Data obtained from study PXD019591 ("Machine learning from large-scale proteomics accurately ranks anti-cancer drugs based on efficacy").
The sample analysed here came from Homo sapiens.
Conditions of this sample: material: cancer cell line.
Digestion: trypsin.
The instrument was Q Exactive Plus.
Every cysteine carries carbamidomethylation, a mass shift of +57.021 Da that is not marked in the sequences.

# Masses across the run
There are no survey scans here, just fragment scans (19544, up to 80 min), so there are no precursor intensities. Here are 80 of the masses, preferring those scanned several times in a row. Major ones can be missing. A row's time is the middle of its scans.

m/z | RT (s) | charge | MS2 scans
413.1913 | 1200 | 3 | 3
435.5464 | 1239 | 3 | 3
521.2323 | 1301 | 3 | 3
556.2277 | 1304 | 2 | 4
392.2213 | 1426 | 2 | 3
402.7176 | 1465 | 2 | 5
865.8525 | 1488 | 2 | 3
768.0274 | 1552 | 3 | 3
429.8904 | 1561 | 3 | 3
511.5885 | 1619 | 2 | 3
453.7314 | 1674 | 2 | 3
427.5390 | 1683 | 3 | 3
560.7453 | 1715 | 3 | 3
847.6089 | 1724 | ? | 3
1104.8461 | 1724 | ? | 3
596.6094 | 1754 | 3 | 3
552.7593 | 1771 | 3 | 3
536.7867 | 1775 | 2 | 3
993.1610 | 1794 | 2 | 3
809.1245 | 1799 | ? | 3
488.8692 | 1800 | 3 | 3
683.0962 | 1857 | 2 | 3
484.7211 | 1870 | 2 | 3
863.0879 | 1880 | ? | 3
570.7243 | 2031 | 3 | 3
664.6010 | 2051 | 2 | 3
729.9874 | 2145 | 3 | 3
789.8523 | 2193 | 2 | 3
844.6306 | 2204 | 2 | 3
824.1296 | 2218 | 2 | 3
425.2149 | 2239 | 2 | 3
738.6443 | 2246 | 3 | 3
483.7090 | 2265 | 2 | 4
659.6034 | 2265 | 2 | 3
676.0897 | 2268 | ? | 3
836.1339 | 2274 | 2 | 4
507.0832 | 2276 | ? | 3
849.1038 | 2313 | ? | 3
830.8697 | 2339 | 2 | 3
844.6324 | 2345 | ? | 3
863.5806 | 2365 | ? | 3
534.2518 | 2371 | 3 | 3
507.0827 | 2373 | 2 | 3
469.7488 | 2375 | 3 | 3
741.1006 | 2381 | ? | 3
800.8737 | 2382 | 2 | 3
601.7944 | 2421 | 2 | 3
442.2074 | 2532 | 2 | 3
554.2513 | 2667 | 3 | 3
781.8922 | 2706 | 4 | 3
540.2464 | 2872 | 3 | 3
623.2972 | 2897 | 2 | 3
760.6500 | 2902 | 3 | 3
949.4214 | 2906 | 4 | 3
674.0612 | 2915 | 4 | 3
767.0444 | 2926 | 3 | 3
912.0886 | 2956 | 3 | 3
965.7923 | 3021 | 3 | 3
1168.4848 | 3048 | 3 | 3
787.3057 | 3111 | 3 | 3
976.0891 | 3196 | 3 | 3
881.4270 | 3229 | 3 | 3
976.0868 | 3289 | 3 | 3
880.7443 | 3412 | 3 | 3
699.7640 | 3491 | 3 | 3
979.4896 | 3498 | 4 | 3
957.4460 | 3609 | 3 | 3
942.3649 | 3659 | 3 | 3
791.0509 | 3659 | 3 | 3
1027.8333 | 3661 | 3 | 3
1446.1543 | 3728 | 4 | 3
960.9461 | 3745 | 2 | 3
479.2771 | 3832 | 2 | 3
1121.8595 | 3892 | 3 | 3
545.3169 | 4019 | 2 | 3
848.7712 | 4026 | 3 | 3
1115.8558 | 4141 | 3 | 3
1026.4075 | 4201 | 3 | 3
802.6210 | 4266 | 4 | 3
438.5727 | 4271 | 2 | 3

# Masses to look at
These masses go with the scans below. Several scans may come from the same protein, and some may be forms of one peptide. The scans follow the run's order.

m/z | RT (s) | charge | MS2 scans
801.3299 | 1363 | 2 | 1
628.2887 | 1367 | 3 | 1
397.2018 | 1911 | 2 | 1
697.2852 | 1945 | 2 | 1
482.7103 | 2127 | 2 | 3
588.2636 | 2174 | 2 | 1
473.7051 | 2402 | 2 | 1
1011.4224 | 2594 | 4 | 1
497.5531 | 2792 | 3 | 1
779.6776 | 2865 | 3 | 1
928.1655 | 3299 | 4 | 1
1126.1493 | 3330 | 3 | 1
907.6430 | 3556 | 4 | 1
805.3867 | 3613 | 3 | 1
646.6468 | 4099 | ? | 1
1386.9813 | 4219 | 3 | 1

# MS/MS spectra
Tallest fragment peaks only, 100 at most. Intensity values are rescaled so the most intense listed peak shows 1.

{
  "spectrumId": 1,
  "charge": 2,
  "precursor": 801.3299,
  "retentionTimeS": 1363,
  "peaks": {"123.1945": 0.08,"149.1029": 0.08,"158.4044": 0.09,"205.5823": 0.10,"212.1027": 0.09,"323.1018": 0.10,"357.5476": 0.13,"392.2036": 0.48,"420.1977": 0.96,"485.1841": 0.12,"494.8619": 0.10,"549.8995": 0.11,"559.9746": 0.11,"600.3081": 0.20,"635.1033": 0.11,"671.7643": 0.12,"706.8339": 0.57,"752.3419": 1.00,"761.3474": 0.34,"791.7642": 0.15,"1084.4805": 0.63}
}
ID: PGGAHPGTCS[+79.9663]PSRPGS 80%; else PGGAHPGT[+79.9663]CSPSRPGS 10%
Positional isomers that this scan does not fully resolve.
Peak labels (top candidate): 212.1027: b3; 392.2036: a5; 420.1977: b5; 600.3081: y6; 671.7643: b13++; 752.3419: p-H3PO4++; 1084.4805: y11-H3PO4

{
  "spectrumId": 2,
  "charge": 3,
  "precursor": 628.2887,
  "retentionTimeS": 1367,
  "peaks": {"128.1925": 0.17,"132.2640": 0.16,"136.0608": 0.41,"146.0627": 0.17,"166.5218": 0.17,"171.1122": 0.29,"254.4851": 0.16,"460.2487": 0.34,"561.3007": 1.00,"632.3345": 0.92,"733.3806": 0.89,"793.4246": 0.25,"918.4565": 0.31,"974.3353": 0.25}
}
ID: T[+79.9663]PASKSPSEGQTATTSPR 50%; else TPASKS[+79.9663]PSEGQTATTSPR 25%; else TPAS[+79.9663]KSPSEGQTATTSPR 5%; else TPASKSPS[+79.9663]EGQTATTSPR 5%
Positional isomers that this scan does not fully resolve.
Peak labels (top candidate): 460.2487: y4; 561.3007: y5; 632.3345: y6; 733.3806: y7; 918.4565: y9

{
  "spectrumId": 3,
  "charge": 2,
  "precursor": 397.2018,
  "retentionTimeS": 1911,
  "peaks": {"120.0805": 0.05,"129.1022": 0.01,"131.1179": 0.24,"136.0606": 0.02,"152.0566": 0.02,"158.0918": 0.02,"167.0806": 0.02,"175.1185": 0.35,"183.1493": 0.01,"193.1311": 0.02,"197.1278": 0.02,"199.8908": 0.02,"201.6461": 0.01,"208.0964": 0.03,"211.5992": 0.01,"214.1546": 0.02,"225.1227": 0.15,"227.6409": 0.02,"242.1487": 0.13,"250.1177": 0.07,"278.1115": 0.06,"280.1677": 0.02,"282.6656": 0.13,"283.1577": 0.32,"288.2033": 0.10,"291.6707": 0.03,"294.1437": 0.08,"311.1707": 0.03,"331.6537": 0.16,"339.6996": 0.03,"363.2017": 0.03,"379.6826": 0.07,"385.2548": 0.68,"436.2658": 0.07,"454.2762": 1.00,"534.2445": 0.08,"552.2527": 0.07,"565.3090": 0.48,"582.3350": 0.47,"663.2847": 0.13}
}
ID: LAGS[+79.9663]PIR 98%
Peak labels: 158.0918: y1-NH3; 175.1185: y1; 214.1546: a3; 227.6409: y4-H3PO4++; 242.1487: b3; 288.2033: y2; 291.6707: y6-H3PO4++; 311.1707: b4-H3PO4; 331.6537: y6-H2O++; 385.2548: y3; 454.2762: y4-H3PO4; 534.2445: y4-H2O; 552.2527: y4; 582.3350: y6-H3PO4; 663.2847: y6-NH3

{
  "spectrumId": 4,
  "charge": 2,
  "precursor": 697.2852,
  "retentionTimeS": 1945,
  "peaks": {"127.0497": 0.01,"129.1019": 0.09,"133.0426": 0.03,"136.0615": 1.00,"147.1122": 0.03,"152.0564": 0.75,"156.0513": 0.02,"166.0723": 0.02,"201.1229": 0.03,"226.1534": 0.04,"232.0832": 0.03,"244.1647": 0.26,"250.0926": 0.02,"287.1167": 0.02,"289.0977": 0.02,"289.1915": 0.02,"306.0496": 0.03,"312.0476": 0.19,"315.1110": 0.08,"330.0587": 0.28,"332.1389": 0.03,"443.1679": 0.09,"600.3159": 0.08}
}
ID: PGCQPSS[+79.9663]PCVPK 65%; else PGCQPS[+79.9663]SPCVPK 25%
Positional isomers that this scan does not fully resolve.
Peak labels (top candidate): 129.1019: y1-H2O; 133.0426: C(cam) immonium; 147.1122: y1; 226.1534: y2-H2O; 244.1647: y2; 287.1167: a3; 315.1110: b3; 443.1679: b4; 600.3159: y5

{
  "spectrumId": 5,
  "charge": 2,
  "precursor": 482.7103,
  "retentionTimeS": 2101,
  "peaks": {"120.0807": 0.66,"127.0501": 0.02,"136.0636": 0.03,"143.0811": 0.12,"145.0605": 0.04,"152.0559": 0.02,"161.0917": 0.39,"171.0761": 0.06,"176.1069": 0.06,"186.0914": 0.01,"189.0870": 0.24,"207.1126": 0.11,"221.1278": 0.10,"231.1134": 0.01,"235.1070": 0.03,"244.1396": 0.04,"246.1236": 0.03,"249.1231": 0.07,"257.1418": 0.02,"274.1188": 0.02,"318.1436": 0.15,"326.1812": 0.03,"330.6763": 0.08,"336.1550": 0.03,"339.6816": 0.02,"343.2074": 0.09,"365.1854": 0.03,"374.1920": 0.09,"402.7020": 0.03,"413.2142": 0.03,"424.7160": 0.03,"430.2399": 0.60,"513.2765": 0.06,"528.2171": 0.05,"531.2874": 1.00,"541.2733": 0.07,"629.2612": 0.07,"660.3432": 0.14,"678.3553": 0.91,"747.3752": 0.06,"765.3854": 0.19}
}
ID: TSFTSVS[+79.9663]R 98%
Peak labels: 120.0807: F immonium; 161.0917: a2; 171.0761: b2-H2O; 189.0870: b2; 207.1126: SF-CO internal; 221.1278: FT-CO internal; 231.1134: FT-H2O internal; 235.1070: SF internal; 244.1396: y2-H3PO4; 249.1231: FT internal; 318.1436: b3-H2O; 336.1550: b3; 339.6816: y6-H3PO4++; 343.2074: y3-H3PO4; 430.2399: y4-H3PO4; 528.2171: y4; 531.2874: y5-H3PO4; 629.2612: y5; 678.3553: y6-H3PO4; 765.3854: y7-H3PO4

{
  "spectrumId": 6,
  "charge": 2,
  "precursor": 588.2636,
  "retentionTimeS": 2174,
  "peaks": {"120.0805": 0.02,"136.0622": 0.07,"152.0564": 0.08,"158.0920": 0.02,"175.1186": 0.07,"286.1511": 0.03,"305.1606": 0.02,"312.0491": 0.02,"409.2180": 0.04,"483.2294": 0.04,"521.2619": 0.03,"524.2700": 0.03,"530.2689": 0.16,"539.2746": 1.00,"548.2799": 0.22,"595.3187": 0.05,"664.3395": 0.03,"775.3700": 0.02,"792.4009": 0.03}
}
ID: [+42.0106]-SRQS[+79.9663]SVSFR 98%
Peak labels: 120.0805: F immonium; 158.0920: y1-NH3; 175.1186: y1; 286.1511: b2; 305.1606: y2-NH3; 409.2180: y3; 483.2294: b4-H3PO4; 539.2746: p-H3PO4++; 595.3187: y5; 664.3395: y6-H3PO4; 792.4009: y7-H3PO4

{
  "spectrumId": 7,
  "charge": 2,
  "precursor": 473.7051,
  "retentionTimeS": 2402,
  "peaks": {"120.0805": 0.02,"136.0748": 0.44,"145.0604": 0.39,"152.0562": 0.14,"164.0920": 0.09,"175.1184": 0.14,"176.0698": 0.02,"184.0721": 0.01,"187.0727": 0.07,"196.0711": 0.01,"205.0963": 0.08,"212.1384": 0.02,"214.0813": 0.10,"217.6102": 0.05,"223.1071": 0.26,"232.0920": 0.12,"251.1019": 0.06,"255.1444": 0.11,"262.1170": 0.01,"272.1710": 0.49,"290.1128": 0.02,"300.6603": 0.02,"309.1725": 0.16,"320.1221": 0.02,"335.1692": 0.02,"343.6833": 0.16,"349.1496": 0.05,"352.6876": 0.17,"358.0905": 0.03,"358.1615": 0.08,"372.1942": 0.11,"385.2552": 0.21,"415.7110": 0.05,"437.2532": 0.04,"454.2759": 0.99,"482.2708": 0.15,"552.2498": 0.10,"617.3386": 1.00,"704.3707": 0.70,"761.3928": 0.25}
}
ID: SGSYS[+79.9663]LPR 99%
Peak labels: 136.0748: Y immonium; 145.0604: b2; 175.1184: y1; 214.0813: b3-H2O; 223.1071: SY-CO internal; 232.0920: b3; 251.1019: SY internal; 255.1444: y2-NH3; 272.1710: y2; 309.1725: y5-H3PO4++; 352.6876: y6-H3PO4++; 358.1615: y5++; 385.2552: y3; 454.2759: y4-H3PO4; 552.2498: y4; 617.3386: y5-H3PO4; 704.3707: y6-H3PO4; 761.3928: y7-H3PO4

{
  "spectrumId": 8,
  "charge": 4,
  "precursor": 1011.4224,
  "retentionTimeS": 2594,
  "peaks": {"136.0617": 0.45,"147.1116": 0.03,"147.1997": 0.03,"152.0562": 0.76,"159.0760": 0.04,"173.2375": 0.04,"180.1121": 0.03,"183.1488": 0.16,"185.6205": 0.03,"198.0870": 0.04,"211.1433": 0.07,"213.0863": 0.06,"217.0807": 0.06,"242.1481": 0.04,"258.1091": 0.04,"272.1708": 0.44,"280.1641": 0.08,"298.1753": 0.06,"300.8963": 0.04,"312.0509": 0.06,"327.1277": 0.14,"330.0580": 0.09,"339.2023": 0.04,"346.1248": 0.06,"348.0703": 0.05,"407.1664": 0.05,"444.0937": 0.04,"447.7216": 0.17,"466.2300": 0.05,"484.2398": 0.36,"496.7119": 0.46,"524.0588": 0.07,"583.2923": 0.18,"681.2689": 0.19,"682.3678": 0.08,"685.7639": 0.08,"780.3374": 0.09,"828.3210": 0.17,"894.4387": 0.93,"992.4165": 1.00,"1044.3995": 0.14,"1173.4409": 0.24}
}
ID: EGTHATCASEEGGTESSESGSSLQPLSADSTPDVNQS[+79.9663]PR 60%
Peak labels: 159.0760: a2; 183.1488: PL-CO internal; 211.1433: PL internal; 213.0863: PD internal; 217.0807: SE internal; 242.1481: LQ internal; 272.1708: y2; 280.1641: PLS-H2O internal; 298.1753: PLS internal; 339.2023: LQP internal; 346.1248: SEE internal; 407.1664: b4-H2O; 447.7216: y8-H3PO4++; 484.2398: PLSAD internal; 496.7119: y8++; 583.2923: y5-H3PO4; 681.2689: y5; 685.7639: b14-H2O++; 780.3374: y6; 828.3210: b8; 894.4387: y8-H3PO4; 992.4165: y8; 1044.3995: b10; 1173.4409: b11

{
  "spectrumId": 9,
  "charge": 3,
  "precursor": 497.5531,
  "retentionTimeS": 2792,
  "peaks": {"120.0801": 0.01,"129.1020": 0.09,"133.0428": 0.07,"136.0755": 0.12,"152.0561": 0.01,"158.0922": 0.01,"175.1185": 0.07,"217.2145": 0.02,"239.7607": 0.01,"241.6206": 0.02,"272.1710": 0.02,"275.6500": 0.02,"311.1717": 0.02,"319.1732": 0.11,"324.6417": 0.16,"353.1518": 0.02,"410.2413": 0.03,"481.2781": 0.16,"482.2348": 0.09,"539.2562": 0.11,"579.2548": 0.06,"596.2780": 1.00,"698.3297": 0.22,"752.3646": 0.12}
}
ID: VS[+79.9663]LAGACGVGGYGSR 99%
Peak labels: 133.0428: C(cam) immonium; 136.0755: Y immonium; 158.0922: y1-NH3; 175.1185: y1; 241.6206: y4++; 319.1732: y3; 410.2413: b5-H3PO4; 481.2781: b6-H3PO4; 482.2348: y4; 539.2562: y5; 579.2548: b6; 596.2780: y6; 698.3297: b8-H3PO4; 752.3646: y8

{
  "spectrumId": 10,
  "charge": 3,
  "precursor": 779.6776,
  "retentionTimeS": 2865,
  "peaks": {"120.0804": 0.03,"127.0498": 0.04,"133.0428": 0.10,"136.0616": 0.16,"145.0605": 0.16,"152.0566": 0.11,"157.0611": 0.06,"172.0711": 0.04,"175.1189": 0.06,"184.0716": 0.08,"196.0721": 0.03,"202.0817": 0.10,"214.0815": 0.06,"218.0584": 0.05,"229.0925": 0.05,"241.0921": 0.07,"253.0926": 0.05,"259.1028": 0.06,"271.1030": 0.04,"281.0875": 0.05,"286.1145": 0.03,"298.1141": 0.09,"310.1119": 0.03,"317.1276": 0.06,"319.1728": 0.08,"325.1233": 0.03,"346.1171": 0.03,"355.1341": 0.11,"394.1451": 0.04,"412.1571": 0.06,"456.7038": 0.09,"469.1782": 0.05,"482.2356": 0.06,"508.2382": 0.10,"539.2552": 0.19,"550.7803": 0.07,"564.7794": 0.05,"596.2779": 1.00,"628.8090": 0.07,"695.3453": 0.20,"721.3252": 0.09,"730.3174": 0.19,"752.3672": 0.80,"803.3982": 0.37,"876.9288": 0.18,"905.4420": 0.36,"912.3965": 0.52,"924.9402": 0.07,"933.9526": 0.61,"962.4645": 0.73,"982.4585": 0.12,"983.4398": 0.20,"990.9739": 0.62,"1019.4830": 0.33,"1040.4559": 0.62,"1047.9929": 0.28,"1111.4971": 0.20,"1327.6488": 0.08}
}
Relative to scan 9, the neutral mass is about 846.37 Da heavier. Shared peaks include scan 9's y1, y3, y4, y5, y6 and y8.
ID: SGGGGGGGFGRVS[+79.9663]LAGACGVGGYGSR 99%
Peak labels: 120.0804: F immonium; 127.0498: b2-H2O; 133.0428: C(cam) immonium; 145.0605: b2; 172.0711: GGG internal; 175.1189: y1; 184.0716: b3-H2O; 202.0817: b3; 218.0584: CG internal; 229.0925: GGGG internal; 241.0921: b4-H2O; 253.0926: S[+79.9663]L-CO internal; 259.1028: b4; 281.0875: S[+79.9663]L internal; 298.1141: b5-H2O; 317.1276: CGV internal; 319.1728: y3; 346.1171: GACG internal; 355.1341: b6-H2O; 412.1571: b7-H2O; 456.7038: y9++; 469.1782: b8-H2O; 482.2356: y4; 508.2382: b13-H3PO4++; 539.2552: y5; 564.7794: b14-H3PO4++; 596.2779: y6; 628.8090: b16-H3PO4++; 695.3453: y7; 752.3672: y8; 803.3982: y17-H3PO4++; 876.9288: y18-H3PO4++; 905.4420: y19-H3PO4++; 912.3965: y9; 933.9526: y20-H3PO4++; 962.4645: y21-H3PO4++; 983.4398: y10; 990.9739: y22-H3PO4++; 1019.4830: y23-H3PO4++; 1040.4559: y11; 1047.9929: y24-H3PO4++; 1111.4971: y12; 1327.6488: b17-H3PO4

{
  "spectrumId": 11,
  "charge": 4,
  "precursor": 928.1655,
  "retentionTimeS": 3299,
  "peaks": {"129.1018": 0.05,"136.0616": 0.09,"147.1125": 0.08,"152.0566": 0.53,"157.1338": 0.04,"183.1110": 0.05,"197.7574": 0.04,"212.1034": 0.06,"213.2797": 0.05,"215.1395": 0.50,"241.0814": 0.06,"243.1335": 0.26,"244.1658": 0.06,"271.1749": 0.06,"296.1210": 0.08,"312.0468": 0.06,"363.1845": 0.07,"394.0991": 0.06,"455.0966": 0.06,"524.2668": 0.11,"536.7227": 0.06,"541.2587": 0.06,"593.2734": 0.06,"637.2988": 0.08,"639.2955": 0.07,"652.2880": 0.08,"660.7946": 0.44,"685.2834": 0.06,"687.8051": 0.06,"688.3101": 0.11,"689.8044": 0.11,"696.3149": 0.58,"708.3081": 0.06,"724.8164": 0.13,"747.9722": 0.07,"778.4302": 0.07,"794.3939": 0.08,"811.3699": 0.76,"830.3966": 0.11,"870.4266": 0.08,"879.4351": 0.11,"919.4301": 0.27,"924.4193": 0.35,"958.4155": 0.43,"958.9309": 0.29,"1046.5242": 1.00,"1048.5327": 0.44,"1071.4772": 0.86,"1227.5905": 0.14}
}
ID: IEEDNLTYQHLLPES[+79.9663]PEPSASHALSDYETSEK 75%; else IEEDNLTY[+79.9663]QHLLPESPEPSASHALSDYETSEK 15%
Positional isomers that this scan does not fully resolve.
Peak labels (top candidate): 129.1018: y1-H2O; 147.1125: y1; 215.1395: a2; 243.1335: b2; 363.1845: y3; 394.0991: PES[+79.9663] internal; 541.2587: y15+++; 593.2734: y5; 696.3149: b6-H2O; 811.3699: y15++; 924.4193: y17++; 958.4155: y8; 958.9309: y18-H3PO4++; 1071.4772: y9

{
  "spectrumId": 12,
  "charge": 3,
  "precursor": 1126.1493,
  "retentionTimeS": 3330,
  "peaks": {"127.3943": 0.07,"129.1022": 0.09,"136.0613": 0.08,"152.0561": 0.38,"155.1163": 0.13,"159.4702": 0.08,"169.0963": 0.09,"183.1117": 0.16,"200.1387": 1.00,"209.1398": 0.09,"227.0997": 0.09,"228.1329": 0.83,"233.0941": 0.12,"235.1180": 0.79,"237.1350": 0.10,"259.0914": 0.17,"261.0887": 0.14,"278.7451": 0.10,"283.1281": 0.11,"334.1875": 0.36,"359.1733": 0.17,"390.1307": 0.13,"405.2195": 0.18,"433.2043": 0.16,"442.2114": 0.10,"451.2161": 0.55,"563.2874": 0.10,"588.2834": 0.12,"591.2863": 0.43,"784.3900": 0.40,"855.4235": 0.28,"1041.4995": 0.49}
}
ID: NIMTQQKDSFEMEEVQS[+79.9663]TEGEAPHVPATY 40%; else NIMTQQKDS[+79.9663]FEMEEVQSTEGEAPHVPATY 35%; else NIMTQQKDSFEMEEVQST[+79.9663]EGEAPHVPATY 10%; else NIMT[+79.9663]QQKDSFEMEEVQSTEGEAPHVPATY 5%
Positional isomers that this scan does not fully resolve.
Peak labels (top candidate): 169.0963: AP internal; 200.1387: a2; 209.1398: HV-CO internal; 228.1329: b2; 233.0941: MT internal; 235.1180: PH internal; 237.1350: HV internal; 259.0914: EE internal; 261.0887: EM internal; 283.1281: y2; 334.1875: PHV internal; 359.1733: b3; 390.1307: EME internal; 405.2195: APHV internal; 433.2043: y4-H2O; 442.2114: b4-H2O; 451.2161: y4; 588.2834: b5; 784.3900: y7; 855.4235: y8; 1041.4995: y10

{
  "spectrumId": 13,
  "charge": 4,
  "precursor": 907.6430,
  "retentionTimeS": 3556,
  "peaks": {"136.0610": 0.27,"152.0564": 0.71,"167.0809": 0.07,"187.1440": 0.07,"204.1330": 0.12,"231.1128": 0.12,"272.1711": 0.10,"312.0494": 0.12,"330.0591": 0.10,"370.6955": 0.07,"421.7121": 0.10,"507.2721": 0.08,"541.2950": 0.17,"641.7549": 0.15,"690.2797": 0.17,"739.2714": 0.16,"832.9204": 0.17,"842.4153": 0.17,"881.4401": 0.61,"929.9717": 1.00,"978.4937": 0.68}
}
ID: AS[+79.9663]PDSSSCGERS[+79.9663]PPPPPPPPSDEALLHCVLEGK 20%; else ASPDS[+79.9663]SSCGERS[+79.9663]PPPPPPPPSDEALLHCVLEGK 5%; else ASPDSS[+79.9663]SCGERS[+79.9663]PPPPPPPPSDEALLHCVLEGK 5%; else ASPDSSS[+79.9663]CGERS[+79.9663]PPPPPPPPSDEALLHCVLEGK 5%
Positional isomers that this scan does not fully resolve.
Peak labels (top candidate): 204.1330: y2; 421.7121: y7++; 739.2714: b14-H3PO4++; 832.9204: y15++; 842.4153: y7; 881.4401: y16++; 929.9717: y17++; 978.4937: y18++

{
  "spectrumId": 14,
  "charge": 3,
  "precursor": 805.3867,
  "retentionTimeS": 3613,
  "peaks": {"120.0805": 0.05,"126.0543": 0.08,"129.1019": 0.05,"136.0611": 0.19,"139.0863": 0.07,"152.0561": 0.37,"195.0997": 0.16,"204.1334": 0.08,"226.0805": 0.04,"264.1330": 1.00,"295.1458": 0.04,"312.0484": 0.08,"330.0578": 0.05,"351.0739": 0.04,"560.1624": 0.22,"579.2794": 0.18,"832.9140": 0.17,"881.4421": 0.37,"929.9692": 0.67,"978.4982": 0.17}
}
ID: S[+79.9663]PPPPPPPPSDEALLHCVLEGK 90%
Peak labels: 129.1019: y1-H2O; 204.1334: y2; 264.1330: b3-H3PO4; 832.9140: y15++; 881.4421: y16++; 929.9692: y17++; 978.4982: y18++

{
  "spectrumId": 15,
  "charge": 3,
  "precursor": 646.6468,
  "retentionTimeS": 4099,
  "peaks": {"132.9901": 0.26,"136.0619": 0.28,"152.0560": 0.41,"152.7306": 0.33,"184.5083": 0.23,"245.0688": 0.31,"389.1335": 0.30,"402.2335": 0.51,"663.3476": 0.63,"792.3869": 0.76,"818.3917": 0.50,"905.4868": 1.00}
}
ID: SS[+79.9663]PGPDTLVVLEFNPASK 40%; else S[+79.9663]SPGPDTLVVLEFNPASK 10%; else SSPGPDT[+79.9663]LVVLEFNPASK 10%
Positional isomers that this scan does not fully resolve.
Peak labels (top candidate): 402.2335: y4; 663.3476: y6; 792.3869: y7; 905.4868: y8

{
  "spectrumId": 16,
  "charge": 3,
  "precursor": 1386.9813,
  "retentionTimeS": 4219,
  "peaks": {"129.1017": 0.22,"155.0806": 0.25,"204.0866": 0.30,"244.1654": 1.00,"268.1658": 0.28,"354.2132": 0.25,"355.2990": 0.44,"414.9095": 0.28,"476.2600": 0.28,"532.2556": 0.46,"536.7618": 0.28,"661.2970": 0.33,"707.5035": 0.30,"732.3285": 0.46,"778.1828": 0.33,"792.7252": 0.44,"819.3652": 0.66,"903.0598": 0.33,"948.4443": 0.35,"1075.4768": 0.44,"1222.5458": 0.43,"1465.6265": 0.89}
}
ID: GPLPSPTAGLEESSGQGPSS[+79.9663]PVALLGQVQDFQQSAECQPK 40%; else GPLPS[+79.9663]PTAGLEESSGQGPSSPVALLGQVQDFQQSAECQPK 15%; else GPLPSPTAGLEESSGQGPS[+79.9663]SPVALLGQVQDFQQSAECQPK 10%; else GPLPSPTAGLEES[+79.9663]SGQGPSSPVALLGQVQDFQQSAECQPK 5%
Positional isomers that this scan does not fully resolve.
Peak labels (top candidate): 129.1017: y1-H2O; 155.0806: b2; 244.1654: y2; 268.1658: b3; 354.2132: y3-H2O; 532.2556: y4; 661.2970: y5; 732.3285: y6; 819.3652: y7; 1075.4768: y9; 1222.5458: y10; 1465.6265: y12

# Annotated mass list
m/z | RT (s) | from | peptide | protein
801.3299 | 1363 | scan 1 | PGGAHPGTCS[+79.9663]PSRPGS (site uncertain) | CDK5RAP2
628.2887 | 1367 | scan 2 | T[+79.9663]PASKSPSEGQTATTSPR (site uncertain) | APC
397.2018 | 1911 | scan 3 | LAGS[+79.9663]PIR | MADD
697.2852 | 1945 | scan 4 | PGCQPSS[+79.9663]PCVPK (site uncertain) | TRAFD1
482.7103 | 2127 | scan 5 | TSFTSVS[+79.9663]R | KRT5 (or a close relative), a contaminant
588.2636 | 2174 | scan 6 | [+42.0106]-SRQS[+79.9663]SVSFR | KRT5 (or a close relative), a contaminant
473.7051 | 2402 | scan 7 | SGSYS[+79.9663]LPR | SARG
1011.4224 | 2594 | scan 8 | EGTHATCASEEGGTESSESGSSLQPLSADSTPDVNQS[+79.9663]PR (uncertain) | MADD, if the peptide is right
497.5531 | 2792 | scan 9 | VS[+79.9663]LAGACGVGGYGSR | KRT5 (or a close relative), a contaminant
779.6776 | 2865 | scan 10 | SGGGGGGGFGRVS[+79.9663]LAGACGVGGYGSR | KRT5 (or a close relative), a contaminant
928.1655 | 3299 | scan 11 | IEEDNLTYQHLLPES[+79.9663]PEPSASHALSDYETSEK (site uncertain) | CDK5RAP2
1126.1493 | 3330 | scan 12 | NIMTQQKDSFEMEEVQS[+79.9663]TEGEAPHVPATY (site uncertain) | ITPRID2
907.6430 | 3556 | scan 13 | AS[+79.9663]PDSSSCGERS[+79.9663]PPPPPPPPSDEALLHCVLEGK (only a guess) | LZTS2, if the peptide is right
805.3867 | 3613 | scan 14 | S[+79.9663]PPPPPPPPSDEALLHCVLEGK | LZTS2
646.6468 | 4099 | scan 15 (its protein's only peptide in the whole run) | SS[+79.9663]PGPDTLVVLEFNPASK (only a guess) | KATNIP, if the peptide is right (rests on one peptide)
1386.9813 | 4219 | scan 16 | GPLPSPTAGLEESSGQGPSS[+79.9663]PVALLGQVQDFQQSAECQPK (only a guess) | PLEKHG3, if the peptide is right

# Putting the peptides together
- Scans 1 and 11: 2 peptides of CDK5 regulatory subunit-associated protein 2 (CDK5RAP2, Q96SN8). These scans cover residues 1336-1367 and 1878-1893 of its 1893 residues.
- Scans 5, 6, 9 and 10: 4 peptides of Keratin, type II cytoskeletal 5 (KRT5, P13647), a common contaminant. These scans cover residues 2-10 and 30-63 of its 590 residues.